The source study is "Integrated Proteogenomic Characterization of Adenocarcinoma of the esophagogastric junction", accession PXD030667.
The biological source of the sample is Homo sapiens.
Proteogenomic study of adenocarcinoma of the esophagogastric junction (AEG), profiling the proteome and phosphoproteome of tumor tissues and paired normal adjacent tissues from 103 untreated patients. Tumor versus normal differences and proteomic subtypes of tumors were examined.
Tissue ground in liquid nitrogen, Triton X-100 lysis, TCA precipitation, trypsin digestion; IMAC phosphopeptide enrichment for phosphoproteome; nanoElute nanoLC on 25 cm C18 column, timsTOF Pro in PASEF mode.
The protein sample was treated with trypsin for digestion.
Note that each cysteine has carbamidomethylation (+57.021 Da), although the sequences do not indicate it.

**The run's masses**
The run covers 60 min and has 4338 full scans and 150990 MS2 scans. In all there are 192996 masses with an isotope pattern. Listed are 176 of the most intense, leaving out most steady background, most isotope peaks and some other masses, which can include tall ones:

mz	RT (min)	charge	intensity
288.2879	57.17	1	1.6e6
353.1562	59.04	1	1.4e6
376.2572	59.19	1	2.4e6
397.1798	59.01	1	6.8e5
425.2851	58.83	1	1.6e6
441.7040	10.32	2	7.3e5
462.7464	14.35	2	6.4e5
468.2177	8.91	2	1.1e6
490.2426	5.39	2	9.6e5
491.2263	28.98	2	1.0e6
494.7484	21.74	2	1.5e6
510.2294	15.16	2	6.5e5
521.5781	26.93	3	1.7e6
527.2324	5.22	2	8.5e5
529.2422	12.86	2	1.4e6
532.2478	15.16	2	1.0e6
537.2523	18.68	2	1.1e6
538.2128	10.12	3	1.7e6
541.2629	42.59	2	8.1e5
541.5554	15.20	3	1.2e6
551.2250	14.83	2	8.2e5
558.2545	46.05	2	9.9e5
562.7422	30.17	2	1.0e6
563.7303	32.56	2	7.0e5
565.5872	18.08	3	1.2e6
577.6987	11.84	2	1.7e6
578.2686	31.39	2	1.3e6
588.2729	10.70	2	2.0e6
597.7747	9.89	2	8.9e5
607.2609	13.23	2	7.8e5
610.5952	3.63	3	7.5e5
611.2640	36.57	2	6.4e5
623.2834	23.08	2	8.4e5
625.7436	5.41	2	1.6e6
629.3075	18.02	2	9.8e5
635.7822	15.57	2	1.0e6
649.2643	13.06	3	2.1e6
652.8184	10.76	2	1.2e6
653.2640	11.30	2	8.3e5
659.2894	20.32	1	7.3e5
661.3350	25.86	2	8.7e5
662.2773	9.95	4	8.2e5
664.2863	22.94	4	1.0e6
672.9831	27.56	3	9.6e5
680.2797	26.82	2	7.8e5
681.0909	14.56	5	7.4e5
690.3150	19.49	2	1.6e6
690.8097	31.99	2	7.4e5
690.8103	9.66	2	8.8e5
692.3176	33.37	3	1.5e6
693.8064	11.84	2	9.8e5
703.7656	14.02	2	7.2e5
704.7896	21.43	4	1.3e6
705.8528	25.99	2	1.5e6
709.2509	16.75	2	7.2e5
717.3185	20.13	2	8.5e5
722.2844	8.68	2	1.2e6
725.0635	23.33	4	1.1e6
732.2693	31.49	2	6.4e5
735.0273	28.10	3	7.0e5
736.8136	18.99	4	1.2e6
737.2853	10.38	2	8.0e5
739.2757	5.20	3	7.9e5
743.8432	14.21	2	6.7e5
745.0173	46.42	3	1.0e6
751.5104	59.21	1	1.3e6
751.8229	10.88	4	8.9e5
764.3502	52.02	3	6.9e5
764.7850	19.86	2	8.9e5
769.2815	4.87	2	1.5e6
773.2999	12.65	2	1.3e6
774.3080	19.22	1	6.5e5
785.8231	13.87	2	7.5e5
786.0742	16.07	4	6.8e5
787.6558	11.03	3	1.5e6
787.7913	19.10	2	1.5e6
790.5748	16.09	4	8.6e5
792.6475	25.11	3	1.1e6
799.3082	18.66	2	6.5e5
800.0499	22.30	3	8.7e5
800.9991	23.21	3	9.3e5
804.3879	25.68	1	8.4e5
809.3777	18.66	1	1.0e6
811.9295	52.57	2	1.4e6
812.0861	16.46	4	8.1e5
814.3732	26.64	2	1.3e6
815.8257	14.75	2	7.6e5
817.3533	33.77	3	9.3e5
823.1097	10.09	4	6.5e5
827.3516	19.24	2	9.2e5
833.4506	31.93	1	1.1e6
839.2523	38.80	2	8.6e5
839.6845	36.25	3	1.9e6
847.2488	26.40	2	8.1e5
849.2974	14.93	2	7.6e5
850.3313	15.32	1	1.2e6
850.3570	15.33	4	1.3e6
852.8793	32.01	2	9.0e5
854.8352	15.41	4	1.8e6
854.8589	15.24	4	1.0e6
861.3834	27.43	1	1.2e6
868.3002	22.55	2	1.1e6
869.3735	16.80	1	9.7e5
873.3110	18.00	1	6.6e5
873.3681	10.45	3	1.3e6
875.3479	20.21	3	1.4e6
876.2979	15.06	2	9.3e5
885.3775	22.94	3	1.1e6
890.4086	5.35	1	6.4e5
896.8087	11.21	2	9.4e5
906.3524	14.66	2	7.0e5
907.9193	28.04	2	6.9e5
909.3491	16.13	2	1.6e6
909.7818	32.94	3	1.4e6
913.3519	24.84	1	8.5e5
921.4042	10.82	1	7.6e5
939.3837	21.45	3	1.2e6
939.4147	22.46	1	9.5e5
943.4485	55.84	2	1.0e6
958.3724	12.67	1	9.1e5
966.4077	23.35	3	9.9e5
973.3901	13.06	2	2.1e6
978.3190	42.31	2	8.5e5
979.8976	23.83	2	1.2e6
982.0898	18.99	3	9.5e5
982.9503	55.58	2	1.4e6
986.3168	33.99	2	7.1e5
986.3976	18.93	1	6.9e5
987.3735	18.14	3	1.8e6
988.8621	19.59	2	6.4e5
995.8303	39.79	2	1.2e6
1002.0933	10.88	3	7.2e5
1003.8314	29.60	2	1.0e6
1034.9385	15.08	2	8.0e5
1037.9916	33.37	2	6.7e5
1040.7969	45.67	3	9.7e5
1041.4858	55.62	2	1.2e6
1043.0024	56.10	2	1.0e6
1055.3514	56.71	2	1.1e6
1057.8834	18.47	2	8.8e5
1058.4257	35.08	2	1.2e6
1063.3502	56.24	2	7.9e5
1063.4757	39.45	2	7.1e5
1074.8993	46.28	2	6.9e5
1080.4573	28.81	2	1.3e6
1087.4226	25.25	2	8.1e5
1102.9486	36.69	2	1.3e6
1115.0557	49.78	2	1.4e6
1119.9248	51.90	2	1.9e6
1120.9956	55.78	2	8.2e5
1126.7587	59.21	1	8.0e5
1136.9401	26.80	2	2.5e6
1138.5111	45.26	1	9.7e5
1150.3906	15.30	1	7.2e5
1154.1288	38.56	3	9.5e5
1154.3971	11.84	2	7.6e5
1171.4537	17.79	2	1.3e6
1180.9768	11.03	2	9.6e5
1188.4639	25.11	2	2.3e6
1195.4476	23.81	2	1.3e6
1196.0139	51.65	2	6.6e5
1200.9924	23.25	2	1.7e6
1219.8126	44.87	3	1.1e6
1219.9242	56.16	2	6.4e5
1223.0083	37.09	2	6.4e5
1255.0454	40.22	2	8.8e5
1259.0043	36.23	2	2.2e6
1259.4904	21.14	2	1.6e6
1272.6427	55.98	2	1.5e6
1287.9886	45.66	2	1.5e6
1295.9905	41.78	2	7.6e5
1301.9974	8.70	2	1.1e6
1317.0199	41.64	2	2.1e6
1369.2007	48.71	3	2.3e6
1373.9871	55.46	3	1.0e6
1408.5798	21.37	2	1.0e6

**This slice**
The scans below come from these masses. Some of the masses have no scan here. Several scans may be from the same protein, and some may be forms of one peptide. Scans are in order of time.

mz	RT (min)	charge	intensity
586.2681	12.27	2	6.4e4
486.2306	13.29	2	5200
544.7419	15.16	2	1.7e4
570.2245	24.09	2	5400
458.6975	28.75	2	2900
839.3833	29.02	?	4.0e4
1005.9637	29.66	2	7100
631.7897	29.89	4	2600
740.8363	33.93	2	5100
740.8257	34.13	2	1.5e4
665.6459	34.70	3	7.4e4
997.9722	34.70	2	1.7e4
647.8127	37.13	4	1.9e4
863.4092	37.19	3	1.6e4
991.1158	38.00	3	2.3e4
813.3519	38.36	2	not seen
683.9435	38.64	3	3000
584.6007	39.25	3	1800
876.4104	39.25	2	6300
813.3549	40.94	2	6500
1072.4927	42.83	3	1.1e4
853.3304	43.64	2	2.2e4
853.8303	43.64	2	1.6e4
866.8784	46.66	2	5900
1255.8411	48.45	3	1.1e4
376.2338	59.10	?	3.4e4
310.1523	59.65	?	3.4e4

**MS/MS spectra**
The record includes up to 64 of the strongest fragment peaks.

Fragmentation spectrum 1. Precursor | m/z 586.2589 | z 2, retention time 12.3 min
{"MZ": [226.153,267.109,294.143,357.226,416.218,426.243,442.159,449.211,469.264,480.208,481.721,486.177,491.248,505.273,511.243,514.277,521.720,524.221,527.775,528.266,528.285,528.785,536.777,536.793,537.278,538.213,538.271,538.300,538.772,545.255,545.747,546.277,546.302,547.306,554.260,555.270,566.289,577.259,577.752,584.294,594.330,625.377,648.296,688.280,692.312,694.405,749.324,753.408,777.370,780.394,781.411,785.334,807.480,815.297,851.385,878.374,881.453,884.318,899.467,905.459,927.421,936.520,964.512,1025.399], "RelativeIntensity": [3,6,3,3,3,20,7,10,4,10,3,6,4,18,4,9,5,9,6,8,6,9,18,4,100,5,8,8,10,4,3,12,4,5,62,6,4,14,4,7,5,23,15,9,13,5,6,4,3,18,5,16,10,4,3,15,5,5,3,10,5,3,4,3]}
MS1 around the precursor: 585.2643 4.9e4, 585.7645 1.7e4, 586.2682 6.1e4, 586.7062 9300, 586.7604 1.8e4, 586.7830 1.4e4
Peaks accounted for: y2 294.143; y4 480.208; y6 648.296; y7 815.297; b3 357.226; b4 524.221; b6 692.312; b7 749.324; b8 878.374; b9 1025.399; b4-H3PO4 426.243; b6-H3PO4 594.330; b8-H3PO4 780.394; b9-H3PO4 927.421; precursor-H3PO4++ 537.278; precursor-CH4SO++ 554.260; precursor-H2O++ 577.259; precursor-NH3++ 577.752
Call: SRLS(ph)PAGEM(ox)K
Probability correct: 99%
Lower-ranked matches: none in contention
From: Bcl-2-like protein 13 (BCL2L13, Q9BXK5)

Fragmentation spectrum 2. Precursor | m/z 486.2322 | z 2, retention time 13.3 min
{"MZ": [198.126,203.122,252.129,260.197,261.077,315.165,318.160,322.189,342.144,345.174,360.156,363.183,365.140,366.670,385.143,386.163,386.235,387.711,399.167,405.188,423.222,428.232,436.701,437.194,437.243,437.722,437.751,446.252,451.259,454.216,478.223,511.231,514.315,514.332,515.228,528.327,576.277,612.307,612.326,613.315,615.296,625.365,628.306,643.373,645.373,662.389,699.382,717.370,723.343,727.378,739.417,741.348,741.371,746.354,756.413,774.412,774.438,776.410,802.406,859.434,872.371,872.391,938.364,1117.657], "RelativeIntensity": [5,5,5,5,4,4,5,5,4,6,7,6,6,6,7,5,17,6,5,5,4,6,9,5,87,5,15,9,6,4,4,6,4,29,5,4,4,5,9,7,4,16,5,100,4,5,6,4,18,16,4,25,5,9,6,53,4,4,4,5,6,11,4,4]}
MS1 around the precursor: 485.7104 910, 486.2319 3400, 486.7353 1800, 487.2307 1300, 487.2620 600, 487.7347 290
Peaks accounted for: y2 260.197; y5 612.307; y6 741.348; y7 872.391; y7++ 436.701; b3 360.156; y4-H3PO4 386.235; y5-H3PO4 514.332; y6-H3PO4 643.373; y6-H2O 723.343; y6-H3PO4++ 322.189; y7-H3PO4 774.412; y7-H3PO4++ 387.711; b3-H2O 342.144; b7-H3PO4 727.378; a2 203.122; precursor-H3PO4++ 437.243; int EKG 315.165
Call: VMEKGS(ph)LK
Probability correct: 99%
Lower-ranked matches: none in contention
From: Tyrosine-protein phosphatase non-receptor type 1 (PTPN1, P18031)

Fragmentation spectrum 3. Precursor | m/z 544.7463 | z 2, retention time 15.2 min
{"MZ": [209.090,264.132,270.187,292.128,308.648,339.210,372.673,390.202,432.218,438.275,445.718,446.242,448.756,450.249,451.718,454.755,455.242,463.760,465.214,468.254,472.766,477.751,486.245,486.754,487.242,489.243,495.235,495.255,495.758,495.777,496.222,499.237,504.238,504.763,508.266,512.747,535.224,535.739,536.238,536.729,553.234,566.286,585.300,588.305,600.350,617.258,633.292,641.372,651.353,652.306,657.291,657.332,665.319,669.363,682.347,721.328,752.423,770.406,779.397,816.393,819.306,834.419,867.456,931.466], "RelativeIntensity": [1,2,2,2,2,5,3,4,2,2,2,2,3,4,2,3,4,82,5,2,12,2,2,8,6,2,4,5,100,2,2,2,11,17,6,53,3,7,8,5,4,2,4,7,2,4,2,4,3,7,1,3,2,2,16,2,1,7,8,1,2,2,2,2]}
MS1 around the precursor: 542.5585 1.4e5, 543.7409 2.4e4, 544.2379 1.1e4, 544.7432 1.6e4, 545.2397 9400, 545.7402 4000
Peaks accounted for: y4 496.222; y5 553.234; y6 652.306; y7 819.306; y4-CH4SO 432.218; y5-CH4SO 489.243; y5-H2O 535.224; y7-H3PO4 721.328; y8-H3PO4 834.419; b3-H3PO4 339.210; b4-H3PO4 438.275; b7-H3PO4 669.363; b8-H3PO4 816.393; precursor-H3PO4++ 495.758; precursor-CH4SO++ 512.747; precursor-H2O++ 535.739; precursor-NH3++ 536.238
Call: RLS(ph)VGSSM(ox)R
Probability correct: 98%
Lower-ranked matches: none in contention
From: Large neutral amino acids transporter small subunit 4 (SLC43A2, Q8N370)

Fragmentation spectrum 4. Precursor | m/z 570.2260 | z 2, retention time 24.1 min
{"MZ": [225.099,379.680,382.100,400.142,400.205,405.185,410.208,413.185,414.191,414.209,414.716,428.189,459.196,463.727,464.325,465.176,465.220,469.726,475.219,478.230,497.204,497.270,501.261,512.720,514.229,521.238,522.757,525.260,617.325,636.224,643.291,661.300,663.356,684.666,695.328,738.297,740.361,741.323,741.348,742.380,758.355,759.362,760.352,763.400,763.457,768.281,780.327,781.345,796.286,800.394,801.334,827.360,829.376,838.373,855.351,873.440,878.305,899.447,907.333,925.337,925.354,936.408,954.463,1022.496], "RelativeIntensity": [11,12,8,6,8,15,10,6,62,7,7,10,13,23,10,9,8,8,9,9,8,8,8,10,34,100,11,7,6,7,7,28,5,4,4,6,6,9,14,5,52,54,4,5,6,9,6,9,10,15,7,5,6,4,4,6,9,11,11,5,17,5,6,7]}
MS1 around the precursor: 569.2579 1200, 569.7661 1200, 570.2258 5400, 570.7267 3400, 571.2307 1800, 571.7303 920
Peaks accounted for: y4 514.229; y5 661.300; y6 758.355; y6++ 379.680; y7 925.354; y8++ 512.720; b3 382.100; b7 878.305; y4-NH3 497.204; y5-H2O 643.291; y6-NH3 741.323; y7-H2O 907.333; y7-H3PO4++ 414.191; y8-H3PO4++ 463.727; b7-H3PO4 780.327; precursor-H3PO4++ 521.238; int HS 225.099
Call: DVS(ph)PFDHSR
Probability correct: 99%
Lower-ranked matches: none in contention
From: Tyrosine-protein phosphatase non-receptor type 1 (PTPN1, P18031)

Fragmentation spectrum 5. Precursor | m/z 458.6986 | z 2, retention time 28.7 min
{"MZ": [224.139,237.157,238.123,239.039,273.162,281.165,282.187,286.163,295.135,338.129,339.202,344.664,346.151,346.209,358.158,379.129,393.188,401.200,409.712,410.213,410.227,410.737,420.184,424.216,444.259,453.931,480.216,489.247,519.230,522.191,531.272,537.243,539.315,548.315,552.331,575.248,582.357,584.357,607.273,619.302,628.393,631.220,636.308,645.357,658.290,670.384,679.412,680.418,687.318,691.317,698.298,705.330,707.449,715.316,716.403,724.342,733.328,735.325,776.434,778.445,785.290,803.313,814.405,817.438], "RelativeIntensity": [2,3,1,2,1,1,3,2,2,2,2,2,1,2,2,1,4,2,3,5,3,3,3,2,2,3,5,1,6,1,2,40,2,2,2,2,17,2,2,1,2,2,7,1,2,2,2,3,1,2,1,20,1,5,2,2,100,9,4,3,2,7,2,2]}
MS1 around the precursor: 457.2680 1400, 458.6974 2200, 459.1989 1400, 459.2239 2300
Peaks accounted for: y3 393.188; y4 480.216; y5 537.243; y6 636.308; y7 803.313; y5-H2O 519.230; y7-H3PO4 705.330; y7-H2O 785.290; b3-H3PO4 282.187; b4-H3PO4 339.202; precursor-H3PO4++ 409.712
Call: LS(ph)VGSSMR
Probability correct: 99%
Lower-ranked matches: none in contention
From: Large neutral amino acids transporter small subunit 4 (SLC43A2, Q8N370)

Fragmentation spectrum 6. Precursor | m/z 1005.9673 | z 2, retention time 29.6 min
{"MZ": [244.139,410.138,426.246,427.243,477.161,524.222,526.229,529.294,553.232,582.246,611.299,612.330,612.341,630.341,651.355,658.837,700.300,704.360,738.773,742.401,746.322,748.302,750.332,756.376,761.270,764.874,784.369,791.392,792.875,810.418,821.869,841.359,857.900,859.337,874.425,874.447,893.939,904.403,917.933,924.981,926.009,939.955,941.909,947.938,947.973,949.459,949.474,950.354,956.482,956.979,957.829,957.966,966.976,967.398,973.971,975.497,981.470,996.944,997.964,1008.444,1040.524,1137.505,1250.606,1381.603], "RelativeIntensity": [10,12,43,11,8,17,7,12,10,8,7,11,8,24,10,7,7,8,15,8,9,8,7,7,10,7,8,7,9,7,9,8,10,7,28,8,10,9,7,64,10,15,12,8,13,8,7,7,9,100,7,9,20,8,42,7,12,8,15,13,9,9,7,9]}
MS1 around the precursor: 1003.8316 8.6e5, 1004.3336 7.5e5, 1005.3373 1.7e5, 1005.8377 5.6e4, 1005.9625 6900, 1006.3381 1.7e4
Peaks accounted for: y6 630.341; y8 874.425; b2 244.139; b4 524.222; b10 1137.505; b12 1381.603; b16++ 904.403; y6-H2O 612.330; b4-H3PO4 426.246; b7-H3PO4 651.355; precursor-H3PO4++ 956.979; precursor-CH4SO++ 973.971
Call: SRLS(ph)PAGEMKPM(ox)PLSEGK
Probability correct: 80%
Lower-ranked matches: S(ph)RLSPAGEMKPM(ox)PLSEGK [5%]
From: Bcl-2-like protein 13 (BCL2L13, Q9BXK5)

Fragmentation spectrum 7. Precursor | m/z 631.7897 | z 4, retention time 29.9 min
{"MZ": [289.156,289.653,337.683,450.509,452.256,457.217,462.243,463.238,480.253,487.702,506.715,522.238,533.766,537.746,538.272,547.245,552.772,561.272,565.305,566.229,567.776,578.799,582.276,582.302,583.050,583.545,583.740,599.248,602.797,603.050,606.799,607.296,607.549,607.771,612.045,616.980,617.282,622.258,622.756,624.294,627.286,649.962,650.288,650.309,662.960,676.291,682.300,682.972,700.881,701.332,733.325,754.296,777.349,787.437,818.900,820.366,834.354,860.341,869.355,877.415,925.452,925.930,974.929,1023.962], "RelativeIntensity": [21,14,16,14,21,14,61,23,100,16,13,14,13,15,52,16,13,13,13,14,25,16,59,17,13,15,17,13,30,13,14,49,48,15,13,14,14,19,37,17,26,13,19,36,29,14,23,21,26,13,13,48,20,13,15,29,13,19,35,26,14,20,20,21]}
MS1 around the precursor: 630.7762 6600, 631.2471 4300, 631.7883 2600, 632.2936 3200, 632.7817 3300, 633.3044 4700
Peaks accounted for: y4 538.272; y10+++ 450.509; y14++ 869.355; y17+++ 682.300; y20+++ 777.349; b5 480.253; b6++ 289.156; b7++ 337.683; b8 787.437; b17+++ 607.296; b18+++ 662.960; y12-H3PO4++ 733.325; y14-H3PO4++ 820.366; y14-H2O++ 860.341; b5-H2O 462.243; b14-H3PO4++ 700.881; a5 452.256; precursor-H2O++++ 627.286
Call: HGLATPPLSSTLRS(ph)PSHS(ph)PEHR
Probability correct: 50%
Lower-ranked matches: HGLATPPLSSTLRSPS(ph)HS(ph)PEHR [10%]; HGLATPPLSS(ph)TLRSPSHS(ph)PEHR [10%]; HGLATPPLSST(ph)LRSPSHS(ph)PEHR [10%]
From: Centrosomal protein of 135 kDa (CEP135, Q66GS9), if the peptide is right

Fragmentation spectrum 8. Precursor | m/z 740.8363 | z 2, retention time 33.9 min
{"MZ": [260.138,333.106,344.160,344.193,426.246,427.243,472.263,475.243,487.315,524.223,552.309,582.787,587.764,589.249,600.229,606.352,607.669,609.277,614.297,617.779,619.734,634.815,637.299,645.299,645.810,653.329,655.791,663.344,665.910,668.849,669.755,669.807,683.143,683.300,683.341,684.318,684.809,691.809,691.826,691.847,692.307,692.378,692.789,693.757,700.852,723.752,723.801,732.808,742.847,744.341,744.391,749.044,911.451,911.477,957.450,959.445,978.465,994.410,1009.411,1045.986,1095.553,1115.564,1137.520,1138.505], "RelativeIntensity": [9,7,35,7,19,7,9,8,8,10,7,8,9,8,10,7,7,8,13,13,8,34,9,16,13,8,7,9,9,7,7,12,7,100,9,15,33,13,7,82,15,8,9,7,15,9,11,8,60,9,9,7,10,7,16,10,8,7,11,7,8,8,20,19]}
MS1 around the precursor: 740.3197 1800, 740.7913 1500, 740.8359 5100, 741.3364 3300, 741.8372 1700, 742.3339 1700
Relative to scan 1, this peptide measures about 309.15 Da heavier. The peaks in common include scan 1's b4 and b6. Shifted by that mass: that scan's y6 to 957.450 (y9 here).
Peaks accounted for: y3 344.160; y4 472.263; y9 957.450; b4 524.223; b6 692.307; b9 1009.411; b10 1137.520; b11++ 617.779; b12++ 683.300; b4-H3PO4 426.246; b9-H3PO4 911.451; b11-NH3++ 609.277; precursor-H3PO4++ 691.847; int PAGEMK 614.297
Call: SRLS(ph)PAGEMKPMP
Probability correct: 80%
Lower-ranked matches: S(ph)RLSPAGEMKPMP [15%]
From: Bcl-2-like protein 13 (BCL2L13, Q9BXK5)

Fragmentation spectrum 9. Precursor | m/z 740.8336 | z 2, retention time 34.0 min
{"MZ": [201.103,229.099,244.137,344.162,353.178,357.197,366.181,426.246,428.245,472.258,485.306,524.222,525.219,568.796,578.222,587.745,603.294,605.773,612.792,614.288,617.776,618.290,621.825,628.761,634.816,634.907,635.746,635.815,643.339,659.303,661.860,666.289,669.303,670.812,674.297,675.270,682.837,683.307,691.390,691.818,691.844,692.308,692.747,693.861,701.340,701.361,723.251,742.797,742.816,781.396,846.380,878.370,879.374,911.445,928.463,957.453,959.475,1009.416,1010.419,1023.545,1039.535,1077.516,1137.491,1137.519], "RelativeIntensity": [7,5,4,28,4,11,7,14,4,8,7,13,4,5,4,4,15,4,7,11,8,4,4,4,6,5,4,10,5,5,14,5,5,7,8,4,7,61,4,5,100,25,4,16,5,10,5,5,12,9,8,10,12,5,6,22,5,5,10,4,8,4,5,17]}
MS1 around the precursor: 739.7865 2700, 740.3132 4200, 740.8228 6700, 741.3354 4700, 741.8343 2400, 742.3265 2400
Against scan 1, this peptide measures about 309.15 Da heavier. Recurring here: that scan's b4, b6 and b8. Shifted by that mass: scan 1's y2 to 603.294 (y5 here), y6 to 957.453 (y9 here).
Peaks accounted for: y3 344.162; y4 472.258; y5 603.294; y9 957.453; b2 244.137; b4 524.222; b6 692.308; b8 878.370; b9 1009.416; b10 1137.519; b11++ 617.776; b12++ 683.307; y2-H2O 229.099; b4-H3PO4 426.246; b6-H2O 674.297; b9-H3PO4 911.445; b10-H3PO4 1039.535; b11-H3PO4++ 568.796; precursor-H3PO4++ 691.844; int MKP 357.197
Call: SRLS(ph)PAGEMKPMP
Probability correct: 95%
Lower-ranked matches: none in contention
From: Bcl-2-like protein 13 (BCL2L13, Q9BXK5)

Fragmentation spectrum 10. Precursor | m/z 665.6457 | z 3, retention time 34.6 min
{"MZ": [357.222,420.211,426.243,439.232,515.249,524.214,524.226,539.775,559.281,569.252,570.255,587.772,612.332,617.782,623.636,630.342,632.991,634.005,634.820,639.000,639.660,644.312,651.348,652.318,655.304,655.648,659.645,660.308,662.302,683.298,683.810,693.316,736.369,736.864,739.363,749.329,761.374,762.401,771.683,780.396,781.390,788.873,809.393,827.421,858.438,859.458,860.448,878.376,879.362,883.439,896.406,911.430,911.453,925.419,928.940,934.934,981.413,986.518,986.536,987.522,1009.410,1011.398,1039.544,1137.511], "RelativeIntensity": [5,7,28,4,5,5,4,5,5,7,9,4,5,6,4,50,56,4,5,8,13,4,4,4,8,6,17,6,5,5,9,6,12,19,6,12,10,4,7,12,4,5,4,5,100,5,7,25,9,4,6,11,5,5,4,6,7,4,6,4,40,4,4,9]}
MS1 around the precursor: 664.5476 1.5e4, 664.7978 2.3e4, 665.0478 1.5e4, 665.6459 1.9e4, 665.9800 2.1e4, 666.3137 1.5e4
Against scan 9, this peptide measures about 514.26 Da heavier. Shared peaks include that scan's b4, b8, b9, b10, b11++ and b12++. Moved by the same mass: that scan's y3 to 858.438 (y8 here), y4 to 986.536 (y9 here).
Peaks accounted for: y4 420.211; y6 630.342; y7 761.374; y8 858.438; y9 986.536; y10++ 559.281; y12++ 652.318; y14++ 736.369; b3 357.222; b4 524.226; b7 749.329; b8 878.376; b9 1009.410; b10 1137.511; b10++ 569.252; b11++ 617.782; b12++ 683.298; b16++ 896.406; y6-H2O 612.332; y16-H3PO4++ 827.421; b4-H3PO4 426.243; b7-H3PO4 651.348; b8-H3PO4 780.396; b9-H3PO4 911.430; b10-H3PO4 1039.544; a9 981.413; precursor-H3PO4+++ 632.991; precursor-H2O+++ 659.645; int PMPL 439.232; int PMPLSE 655.304
Call: SRLS(ph)PAGEMKPMPLSEGK
Probability correct: 98%
Lower-ranked matches: none in contention
From: Bcl-2-like protein 13 (BCL2L13, Q9BXK5)

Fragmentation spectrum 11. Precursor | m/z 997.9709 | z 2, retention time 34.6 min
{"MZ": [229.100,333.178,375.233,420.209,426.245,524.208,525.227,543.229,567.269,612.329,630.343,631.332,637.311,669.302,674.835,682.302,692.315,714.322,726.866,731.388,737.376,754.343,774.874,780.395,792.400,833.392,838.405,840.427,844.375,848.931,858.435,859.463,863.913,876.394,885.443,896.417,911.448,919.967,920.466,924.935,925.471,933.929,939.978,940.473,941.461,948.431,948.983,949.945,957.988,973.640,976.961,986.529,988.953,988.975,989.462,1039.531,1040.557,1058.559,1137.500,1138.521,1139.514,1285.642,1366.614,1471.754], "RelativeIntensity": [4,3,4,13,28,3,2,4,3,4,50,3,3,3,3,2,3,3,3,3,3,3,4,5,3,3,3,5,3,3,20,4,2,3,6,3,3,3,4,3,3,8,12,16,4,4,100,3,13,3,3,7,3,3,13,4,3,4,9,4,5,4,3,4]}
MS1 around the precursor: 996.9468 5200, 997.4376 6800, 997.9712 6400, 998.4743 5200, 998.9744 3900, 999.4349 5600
The same neutral mass as scan 10, at another charge and at about the same time. The peaks in common include that scan's b10, b16++, y4, y6, y8 and y9.
Peaks accounted for: y3 333.178; y4 420.209; y6 630.343; y8 858.435; y9 986.529; y14 1471.754; y16++ 876.394; b6 692.315; b10 1137.500; b16++ 896.417; b17++ 924.935; y6-H2O 612.329; y8-H2O 840.427; y12-H2O 1285.642; b4-H3PO4 426.245; b8-H3PO4 780.395; b9-H3PO4 911.448; b10-H3PO4 1039.531; precursor-H3PO4++ 948.983; precursor-H2O++ 988.975; precursor-NH3++ 989.462; int PM 229.100
Call: SRLS(ph)PAGEMKPMPLSEGK
Probability correct: 70%
Lower-ranked matches: S(ph)RLSPAGEMKPMPLSEGK [30%]
From: Bcl-2-like protein 13 (BCL2L13, Q9BXK5)

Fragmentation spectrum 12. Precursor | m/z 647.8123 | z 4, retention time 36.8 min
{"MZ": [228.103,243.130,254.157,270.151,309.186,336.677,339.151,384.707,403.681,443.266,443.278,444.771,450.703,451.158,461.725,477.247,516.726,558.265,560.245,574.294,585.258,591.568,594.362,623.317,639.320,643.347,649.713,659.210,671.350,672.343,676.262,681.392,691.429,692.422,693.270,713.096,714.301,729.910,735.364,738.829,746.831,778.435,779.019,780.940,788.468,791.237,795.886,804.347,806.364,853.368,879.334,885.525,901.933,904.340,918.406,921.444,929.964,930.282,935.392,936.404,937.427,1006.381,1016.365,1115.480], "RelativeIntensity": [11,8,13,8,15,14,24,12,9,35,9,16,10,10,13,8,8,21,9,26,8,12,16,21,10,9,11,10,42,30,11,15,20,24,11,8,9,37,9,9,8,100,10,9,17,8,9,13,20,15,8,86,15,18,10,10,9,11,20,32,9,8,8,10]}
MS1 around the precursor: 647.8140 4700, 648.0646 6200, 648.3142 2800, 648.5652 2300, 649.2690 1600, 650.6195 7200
Peaks accounted for: y5 594.362; y6 691.429; y7 788.468; y8 885.525; y8++ 443.266; y12++ 681.392; y13++ 729.910; y14++ 778.435; b2 243.130; b7 904.340; b6-H3PO4 693.270; b7-H3PO4 806.364; b7-H3PO4++ 403.681; b8-H3PO4 935.392; b9-H3PO4++ 516.726; b13-H3PO4++ 746.831; precursor-H3PO4++++ 623.317; int PR 254.157; int PPPEH 558.265; int PPEHI 574.294; int PPPEHI 671.350
Call: ELS(ph)HEDLEPPPEHIPPPPRPPK
Probability correct: 90%
Lower-ranked matches: none in contention
From: Tyrosine-protein phosphatase non-receptor type 1 (PTPN1, P18031)

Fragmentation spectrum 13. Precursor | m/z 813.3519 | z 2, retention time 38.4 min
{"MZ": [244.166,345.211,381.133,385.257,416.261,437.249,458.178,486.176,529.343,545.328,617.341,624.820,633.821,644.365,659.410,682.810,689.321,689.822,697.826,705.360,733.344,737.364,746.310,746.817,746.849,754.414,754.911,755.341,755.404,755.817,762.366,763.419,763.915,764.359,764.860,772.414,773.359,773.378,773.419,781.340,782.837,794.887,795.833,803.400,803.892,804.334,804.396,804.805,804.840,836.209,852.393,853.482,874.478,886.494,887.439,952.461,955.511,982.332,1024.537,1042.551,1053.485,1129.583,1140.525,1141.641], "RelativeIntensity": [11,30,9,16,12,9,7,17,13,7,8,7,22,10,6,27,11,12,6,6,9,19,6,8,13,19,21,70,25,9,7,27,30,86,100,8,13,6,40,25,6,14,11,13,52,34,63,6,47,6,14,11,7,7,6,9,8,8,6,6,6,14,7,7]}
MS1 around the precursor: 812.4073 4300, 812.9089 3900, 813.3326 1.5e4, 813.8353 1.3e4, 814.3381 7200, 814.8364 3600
Peaks accounted for: y4 416.261; y5 529.343; y6 644.365; y7 773.419; y8 886.494; y9 1053.485; y10 1140.525; y12++ 682.810; y13++ 733.344; b4 486.176; b8 982.332; y7-H2O 755.404; y9-H3PO4 955.511; y10-H3PO4 1042.551; y11-H3PO4 1129.583; y12-H3PO4++ 633.821; b3-H2O 381.133; a4 458.178; precursor-H3PO4++ 764.359; precursor-H2O++ 804.334; precursor-NH3++ 804.840; precursor-H3PO4++ M+1 764.860
Call: CTHSSS(ph)IEDLALGR
Probability correct: 60%
Lower-ranked matches: CTHSS(ph)SIEDLALGR [35%]
From: Glycoprotein-N-acetylgalactosamine 3-beta-galactosyltransferase 1 (C1GALT1, Q9NS00)

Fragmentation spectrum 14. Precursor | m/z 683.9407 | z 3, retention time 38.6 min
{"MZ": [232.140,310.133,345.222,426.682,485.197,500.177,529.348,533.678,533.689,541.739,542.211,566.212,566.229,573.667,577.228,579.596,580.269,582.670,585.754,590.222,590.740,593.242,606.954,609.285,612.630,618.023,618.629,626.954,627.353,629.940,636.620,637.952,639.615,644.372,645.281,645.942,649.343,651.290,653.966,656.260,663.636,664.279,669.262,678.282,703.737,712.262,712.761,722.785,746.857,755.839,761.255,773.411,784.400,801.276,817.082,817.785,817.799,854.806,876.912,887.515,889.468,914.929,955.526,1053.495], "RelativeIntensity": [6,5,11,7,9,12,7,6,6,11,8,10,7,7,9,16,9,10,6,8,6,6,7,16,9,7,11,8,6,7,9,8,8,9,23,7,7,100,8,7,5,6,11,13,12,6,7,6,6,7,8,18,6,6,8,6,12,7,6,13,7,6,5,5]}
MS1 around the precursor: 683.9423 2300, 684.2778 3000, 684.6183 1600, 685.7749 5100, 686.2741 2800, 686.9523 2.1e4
Peaks accounted for: y2 232.140; y3 345.222; y5 529.348; y6 644.372; y7 773.411; y9 1053.495; y12++ 722.785; b9++ 582.670; b11++ 703.737; b12++ 761.255; b13++ 817.799; y6-NH3 627.353; y9-H3PO4 955.526; b9-H3PO4++ 533.689; b9-H2O++ 573.667; b10-H3PO4++ 590.222; b12-H3PO4++ 712.262; precursor-H3PO4+++ 651.290; precursor-NH3+++ 678.282; b12-H3PO4++ M+1 712.761
Call: TDKCTHSS(ph)S(ph)IEDLALGR
Probability correct: 35%
Lower-ranked matches: TDKCTHS(ph)SS(ph)IEDLALGR [30%]; TDKCT(ph)HSSS(ph)IEDLALGR [10%]; TDKCTHS(ph)S(ph)SIEDLALGR [10%]
From: Glycoprotein-N-acetylgalactosamine 3-beta-galactosyltransferase 1 (C1GALT1, Q9NS00)

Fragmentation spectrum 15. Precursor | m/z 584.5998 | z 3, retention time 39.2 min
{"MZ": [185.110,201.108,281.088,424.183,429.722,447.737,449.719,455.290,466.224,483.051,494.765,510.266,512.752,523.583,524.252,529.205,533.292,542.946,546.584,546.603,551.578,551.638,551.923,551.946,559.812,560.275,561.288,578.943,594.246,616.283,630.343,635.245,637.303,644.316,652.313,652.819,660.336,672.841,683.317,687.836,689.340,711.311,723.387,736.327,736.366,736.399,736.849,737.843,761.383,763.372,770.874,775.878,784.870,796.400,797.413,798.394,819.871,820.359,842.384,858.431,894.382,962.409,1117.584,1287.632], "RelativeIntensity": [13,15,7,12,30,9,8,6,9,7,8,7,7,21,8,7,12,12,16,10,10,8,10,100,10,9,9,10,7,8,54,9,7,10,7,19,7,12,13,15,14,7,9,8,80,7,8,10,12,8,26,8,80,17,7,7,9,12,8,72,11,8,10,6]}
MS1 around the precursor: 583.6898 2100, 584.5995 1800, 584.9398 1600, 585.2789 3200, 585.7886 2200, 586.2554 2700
Compared with scan 10, the neutral mass is about 243.14 Da lighter. The peaks in common include that scan's y6, y7, y8, y12++ and y14++. Shifted by that mass: that scan's b4 to 281.088 (b2 here), b8 to 635.245 (b6 here), b10 to 894.382 (b8 here).
Peaks accounted for: y5 533.292; y6 630.343; y7 761.383; y8 858.431; y8++ 429.722; y10 1117.584; y12++ 652.313; y13++ 687.836; y14++ 736.366; y15++ 819.871; b2 281.088; b6 635.245; b8 894.382; y15-H3PO4++ 770.874; b8-H3PO4 796.400; b10-H3PO4++ 512.752; b11-H3PO4++ 561.288; precursor-H3PO4+++ 551.946; precursor-NH3+++ 578.943
Call: LS(ph)PAGEMKPMPLSEGK
Probability correct: 99%
Lower-ranked matches: none in contention
From: Bcl-2-like protein 13 (BCL2L13, Q9BXK5)

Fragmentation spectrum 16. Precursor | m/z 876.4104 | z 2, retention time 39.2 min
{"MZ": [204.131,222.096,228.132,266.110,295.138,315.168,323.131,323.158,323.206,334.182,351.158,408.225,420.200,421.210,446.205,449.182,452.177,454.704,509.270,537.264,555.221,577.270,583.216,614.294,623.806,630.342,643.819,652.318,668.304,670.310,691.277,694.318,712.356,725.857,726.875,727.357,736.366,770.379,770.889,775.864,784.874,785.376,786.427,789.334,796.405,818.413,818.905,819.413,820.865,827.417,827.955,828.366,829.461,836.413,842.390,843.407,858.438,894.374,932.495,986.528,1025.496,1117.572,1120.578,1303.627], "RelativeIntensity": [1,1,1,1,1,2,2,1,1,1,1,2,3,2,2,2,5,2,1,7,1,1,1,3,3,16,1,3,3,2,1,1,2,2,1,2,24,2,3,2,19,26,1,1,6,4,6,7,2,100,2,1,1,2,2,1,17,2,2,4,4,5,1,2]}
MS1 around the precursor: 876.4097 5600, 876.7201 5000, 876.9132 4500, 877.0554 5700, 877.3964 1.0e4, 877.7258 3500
The same neutral mass as scan 15, in a different charge state and at about the same time. Shared peaks include scan 15's b8, y6, y8, y10, y12++ and y14++.
Peaks accounted for: y2 204.131; y4 420.200; y6 630.342; y8 858.438; y9 986.528; y10 1117.572; y11++ 623.806; y12 1303.627; y12++ 652.318; y14++ 736.366; b4 449.182; b8 894.374; y3-H2O 315.168; y8-NH3++ 421.210; y12-NH3++ 643.819; y14-H2O++ 727.357; y15-H3PO4++ 770.889; b5-H3PO4 408.225; b6-H3PO4 537.264; b7-H3PO4 668.304; b8-H3PO4 796.405; b14-H3PO4++ 725.857; precursor-H3PO4++ 827.417; int GEMK 446.205; int PAGEMK 614.294
Call: LS(ph)PAGEMKPMPLSEGK
Probability correct: 99%
Lower-ranked matches: none in contention
From: Bcl-2-like protein 13 (BCL2L13, Q9BXK5)

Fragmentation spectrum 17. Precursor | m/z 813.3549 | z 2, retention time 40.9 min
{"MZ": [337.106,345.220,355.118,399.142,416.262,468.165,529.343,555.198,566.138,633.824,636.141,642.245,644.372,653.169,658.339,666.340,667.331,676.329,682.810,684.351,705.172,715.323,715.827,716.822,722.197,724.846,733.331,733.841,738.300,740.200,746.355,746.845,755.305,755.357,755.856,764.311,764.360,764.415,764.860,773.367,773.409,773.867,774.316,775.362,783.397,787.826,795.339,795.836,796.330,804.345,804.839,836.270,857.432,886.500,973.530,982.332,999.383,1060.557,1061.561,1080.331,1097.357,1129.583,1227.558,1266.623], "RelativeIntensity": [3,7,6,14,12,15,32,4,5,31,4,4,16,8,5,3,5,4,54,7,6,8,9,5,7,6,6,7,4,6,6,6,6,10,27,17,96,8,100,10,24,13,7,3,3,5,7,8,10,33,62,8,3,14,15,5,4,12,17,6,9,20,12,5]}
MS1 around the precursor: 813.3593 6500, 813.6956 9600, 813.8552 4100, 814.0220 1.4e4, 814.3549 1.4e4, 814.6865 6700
Peaks accounted for: y3 345.220; y4 416.262; y5 529.343; y6 644.372; y7 773.409; y8 886.500; y9 973.530; y10 1060.557; y11 1227.558; y12++ 682.810; y13++ 733.331; b3 399.142; b4 566.138; b5 653.169; b6 740.200; b8 982.332; b9 1097.357; y11-H3PO4 1129.583; y12-H3PO4 1266.623; y12-H3PO4++ 633.824; y13-H3PO4++ 684.351; b4-H3PO4 468.165; b5-H3PO4 555.198; b6-H2O 722.197; b7-H3PO4 755.305; b9-H3PO4 999.383; precursor-H3PO4++ 764.360; precursor-H2O++ 804.345; precursor-NH3++ 804.839; precursor-H3PO4++ M+1 764.860
Call: CTHS(ph)SSIEDLALGR
Probability correct: 99%
Lower-ranked matches: none in contention
From: Glycoprotein-N-acetylgalactosamine 3-beta-galactosyltransferase 1 (C1GALT1, Q9NS00)

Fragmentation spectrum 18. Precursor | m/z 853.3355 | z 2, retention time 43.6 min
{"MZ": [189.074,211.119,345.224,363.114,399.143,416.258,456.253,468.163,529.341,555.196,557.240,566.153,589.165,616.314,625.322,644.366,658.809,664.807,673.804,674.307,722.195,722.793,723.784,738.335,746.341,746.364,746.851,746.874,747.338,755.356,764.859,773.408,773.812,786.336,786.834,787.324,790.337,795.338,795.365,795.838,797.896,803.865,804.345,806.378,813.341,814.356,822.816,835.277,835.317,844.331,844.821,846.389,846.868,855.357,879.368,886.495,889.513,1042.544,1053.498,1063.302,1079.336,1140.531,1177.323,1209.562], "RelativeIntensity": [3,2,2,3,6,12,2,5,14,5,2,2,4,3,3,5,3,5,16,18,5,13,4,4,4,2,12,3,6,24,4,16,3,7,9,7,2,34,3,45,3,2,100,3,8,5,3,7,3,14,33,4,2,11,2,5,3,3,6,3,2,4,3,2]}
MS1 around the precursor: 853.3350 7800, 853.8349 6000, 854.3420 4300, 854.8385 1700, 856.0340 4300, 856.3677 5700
Against scan 17, the neutral mass is about 79.96 Da heavier. The peaks in common include scan 17's b3, y3, y4, y5, y6, y7 and y8. Moved by the same mass, divided by the ion's charge: scan 17's b9 to 1177.323, y9 to 1053.498, y10 to 1140.531, y12++ to 722.793.
Peaks accounted for: y3 345.224; y4 416.258; y5 529.341; y6 644.366; y7 773.408; y8 886.495; y9 1053.498; y10 1140.531; y12++ 722.793; b3 399.143; b4 566.153; b9 1177.323; b9++ 589.165; y10-H3PO4 1042.544; y11-H3PO4 1209.562; y12-H3PO4++ 673.804; b4-H3PO4 468.163; b5-H3PO4 555.196; b6-H3PO4 722.195; b7-H3PO4 835.277; b9-H3PO4 1079.336; precursor-H3PO4++ 804.345; precursor-H2O++ 844.331; precursor-NH3++ 844.821; y12-H3PO4++ M+1 674.307
Call: CTHS(ph)SS(ph)IEDLALGR
Probability correct: 95%
Lower-ranked matches: none in contention
From: Glycoprotein-N-acetylgalactosamine 3-beta-galactosyltransferase 1 (C1GALT1, Q9NS00)

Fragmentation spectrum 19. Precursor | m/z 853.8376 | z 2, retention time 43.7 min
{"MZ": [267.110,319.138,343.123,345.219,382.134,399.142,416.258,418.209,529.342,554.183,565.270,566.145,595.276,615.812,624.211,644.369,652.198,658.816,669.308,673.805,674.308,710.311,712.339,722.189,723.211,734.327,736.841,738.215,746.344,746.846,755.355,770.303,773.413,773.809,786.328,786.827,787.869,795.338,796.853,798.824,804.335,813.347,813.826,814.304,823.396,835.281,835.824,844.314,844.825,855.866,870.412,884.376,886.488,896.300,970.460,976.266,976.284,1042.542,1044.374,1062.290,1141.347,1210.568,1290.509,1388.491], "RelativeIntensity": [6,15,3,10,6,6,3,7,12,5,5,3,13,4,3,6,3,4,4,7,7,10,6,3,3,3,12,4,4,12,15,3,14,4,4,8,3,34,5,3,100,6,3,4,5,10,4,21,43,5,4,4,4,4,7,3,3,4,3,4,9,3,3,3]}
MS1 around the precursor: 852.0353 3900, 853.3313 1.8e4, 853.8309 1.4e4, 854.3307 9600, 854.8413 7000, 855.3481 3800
Peaks accounted for: y3 345.219; y4 416.258; y5 529.342; y6 644.369; y7 773.413; y8 886.488; b3 399.142; b4 566.145; b8 1062.290; y10-H3PO4 1042.542; y11-NH3 1290.509; y12-H3PO4++ 673.805; b6-H3PO4 722.189; b7-H3PO4 835.281; precursor-H3PO4++ 804.335; precursor-H2O++ 844.314; precursor-NH3++ 844.825; y12-H3PO4++ M+1 674.308
Call: CTHS(ph)S(ph)SIEDLALGR selected as M+1
Probability correct: 60%
Lower-ranked matches: CTHS(ph)SS(ph)IEDLALGR selected as M+1 [40%]
From: Glycoprotein-N-acetylgalactosamine 3-beta-galactosyltransferase 1 (C1GALT1, Q9NS00)

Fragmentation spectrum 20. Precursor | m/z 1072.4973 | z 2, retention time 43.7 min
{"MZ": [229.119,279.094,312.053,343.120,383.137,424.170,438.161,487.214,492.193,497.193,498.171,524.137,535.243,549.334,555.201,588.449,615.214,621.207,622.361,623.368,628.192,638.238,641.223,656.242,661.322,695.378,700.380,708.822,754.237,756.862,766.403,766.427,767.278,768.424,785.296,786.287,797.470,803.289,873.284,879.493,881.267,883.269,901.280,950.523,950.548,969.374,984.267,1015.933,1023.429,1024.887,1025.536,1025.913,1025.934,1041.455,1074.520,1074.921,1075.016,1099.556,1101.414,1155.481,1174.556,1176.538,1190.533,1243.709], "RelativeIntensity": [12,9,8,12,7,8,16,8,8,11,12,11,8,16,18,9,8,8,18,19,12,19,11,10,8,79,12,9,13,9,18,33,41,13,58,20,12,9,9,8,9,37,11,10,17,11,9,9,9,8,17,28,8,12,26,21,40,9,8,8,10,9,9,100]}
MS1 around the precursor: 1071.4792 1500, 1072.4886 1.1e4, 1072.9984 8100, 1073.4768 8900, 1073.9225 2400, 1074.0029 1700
Peaks accounted for: y7 695.378; y8 766.427; y9 879.493; y10 950.548; y13 1243.709; y13++ 622.361; b8 901.280; b4-H3PO4 343.120; b5-H2O 524.137; b7-H2O 754.237; b8-H2O 883.269; a8 873.284; int PPVALA 549.334
Call: GSS(ph)ETETEPPVALAPGPAPTR
Probability correct: 40%
Lower-ranked matches: GSSET(ph)ETEPPVALAPGPAPTR [30%]; GS(ph)SETETEPPVALAPGPAPTR [15%]
From: Steroid hormone receptor ERR1 (ESRRA, P11474)

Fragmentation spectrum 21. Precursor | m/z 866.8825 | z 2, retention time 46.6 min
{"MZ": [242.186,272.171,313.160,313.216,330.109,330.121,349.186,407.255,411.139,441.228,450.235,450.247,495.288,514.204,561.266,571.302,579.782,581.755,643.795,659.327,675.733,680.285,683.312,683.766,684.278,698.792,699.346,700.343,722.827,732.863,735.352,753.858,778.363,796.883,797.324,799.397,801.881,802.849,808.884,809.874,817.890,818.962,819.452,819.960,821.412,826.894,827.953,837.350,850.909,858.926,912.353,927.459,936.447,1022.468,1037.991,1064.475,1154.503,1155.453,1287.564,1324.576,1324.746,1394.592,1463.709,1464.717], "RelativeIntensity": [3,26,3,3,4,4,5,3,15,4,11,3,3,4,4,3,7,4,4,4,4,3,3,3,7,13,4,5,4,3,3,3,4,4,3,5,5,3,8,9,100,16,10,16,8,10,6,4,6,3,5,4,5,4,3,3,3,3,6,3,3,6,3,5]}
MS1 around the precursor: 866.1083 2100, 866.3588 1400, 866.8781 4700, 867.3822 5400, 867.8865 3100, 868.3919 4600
Peaks accounted for: y3 349.186; y4 450.235; y7 821.412; y8 936.447; y9 1064.475; y11 1324.576; y13++ 802.849; b2 242.186; b6 797.324; b7 912.353; b9 1154.503; y5-H2O 561.266; y13-H3PO4++ 753.858; b5-H3PO4 571.302; b6-H3PO4 699.346; b8-H3PO4 927.459; b11-H3PO4++ 643.795; b11-NH3++ 684.278; precursor-H3PO4++ 817.890
Call: KLS(ph)EMQDLEETMAK
Probability correct: 99%
Lower-ranked matches: none in contention
From: Centrosomal protein of 135 kDa (CEP135, Q66GS9)

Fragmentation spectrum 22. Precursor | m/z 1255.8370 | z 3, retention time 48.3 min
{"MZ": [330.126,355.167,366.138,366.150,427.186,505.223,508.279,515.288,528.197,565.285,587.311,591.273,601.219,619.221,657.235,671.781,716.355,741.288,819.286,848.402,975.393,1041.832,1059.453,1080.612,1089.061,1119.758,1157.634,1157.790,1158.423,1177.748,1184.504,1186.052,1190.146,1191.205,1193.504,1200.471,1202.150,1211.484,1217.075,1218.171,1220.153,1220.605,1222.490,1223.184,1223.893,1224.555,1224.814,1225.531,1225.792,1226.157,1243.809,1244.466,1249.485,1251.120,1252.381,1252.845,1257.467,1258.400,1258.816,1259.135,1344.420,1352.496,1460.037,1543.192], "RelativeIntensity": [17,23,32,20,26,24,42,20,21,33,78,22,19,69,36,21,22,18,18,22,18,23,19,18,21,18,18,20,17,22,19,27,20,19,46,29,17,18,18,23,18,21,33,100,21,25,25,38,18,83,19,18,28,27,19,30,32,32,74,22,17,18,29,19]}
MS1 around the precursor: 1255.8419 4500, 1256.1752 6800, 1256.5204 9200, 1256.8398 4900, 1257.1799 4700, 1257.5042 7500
Peaks accounted for: no assignments
Call: unidentified

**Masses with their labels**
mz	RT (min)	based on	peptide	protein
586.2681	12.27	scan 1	SRLS(ph)PAGEM(ox)K	BCL2L13
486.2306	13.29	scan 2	VMEKGS(ph)LK	PTPN1
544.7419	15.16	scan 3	RLS(ph)VGSSM(ox)R	SLC43A2
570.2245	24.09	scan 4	DVS(ph)PFDHSR	PTPN1
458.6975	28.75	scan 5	LS(ph)VGSSMR	SLC43A2
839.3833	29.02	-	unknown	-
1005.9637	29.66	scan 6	SRLS(ph)PAGEMKPM(ox)PLSEGK (site uncertain)	BCL2L13
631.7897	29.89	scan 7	HGLATPPLSSTLRS(ph)PSHS(ph)PEHR (uncertain)	CEP135, if the peptide is right
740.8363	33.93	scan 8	SRLS(ph)PAGEMKPMP (site uncertain)	BCL2L13
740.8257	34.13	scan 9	SRLS(ph)PAGEMKPMP	BCL2L13
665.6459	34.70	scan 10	SRLS(ph)PAGEMKPMPLSEGK	BCL2L13
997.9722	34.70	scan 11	SRLS(ph)PAGEMKPMPLSEGK (site uncertain)	BCL2L13
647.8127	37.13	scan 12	ELS(ph)HEDLEPPPEHIPPPPRPPK	PTPN1
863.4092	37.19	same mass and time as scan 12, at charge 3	ELS(ph)HEDLEPPPEHIPPPPRPPK	PTPN1
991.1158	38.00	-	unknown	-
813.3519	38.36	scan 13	CTHSSS(ph)IEDLALGR (site uncertain)	C1GALT1
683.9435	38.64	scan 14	TDKCTHSS(ph)S(ph)IEDLALGR (site uncertain)	C1GALT1
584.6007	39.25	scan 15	LS(ph)PAGEMKPMPLSEGK	BCL2L13
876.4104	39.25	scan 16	LS(ph)PAGEMKPMPLSEGK	BCL2L13
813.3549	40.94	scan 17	CTHS(ph)SSIEDLALGR	C1GALT1
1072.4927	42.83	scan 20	GSS(ph)ETETEPPVALAPGPAPTR (site uncertain)	ESRRA
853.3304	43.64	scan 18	CTHS(ph)SS(ph)IEDLALGR	C1GALT1
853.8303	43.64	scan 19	CTHS(ph)S(ph)SIEDLALGR selected as M+1 (site uncertain)	C1GALT1
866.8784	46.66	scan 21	KLS(ph)EMQDLEETMAK	CEP135
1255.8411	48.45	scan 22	unknown	-
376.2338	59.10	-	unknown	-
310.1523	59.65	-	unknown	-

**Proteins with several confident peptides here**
- Scans 1, 6, 8, 9, 10, 11, 15 and 16: 4 peptides of Bcl-2-like protein 13 (BCL2L13, Q9BXK5). These scans cover residues 441-458 of its 485 residues.
- Scans 2, 4 and 12: 3 peptides of Tyrosine-protein phosphatase non-receptor type 1 (PTPN1, P18031). These scans cover residues 48-56, 113-120 and 293-314 of its 435 residues.
- Scans 3 and 5: 2 peptides of Large neutral amino acids transporter small subunit 4 (SLC43A2, Q8N370). These scans cover residues 272-280 of its 569 residues.
- Scans 13, 14, 17, 18 and 19: 2 peptides of Glycoprotein-N-acetylgalactosamine 3-beta-galactosyltransferase 1 (C1GALT1, Q9NS00). These scans cover residues 229-245 of its 363 residues.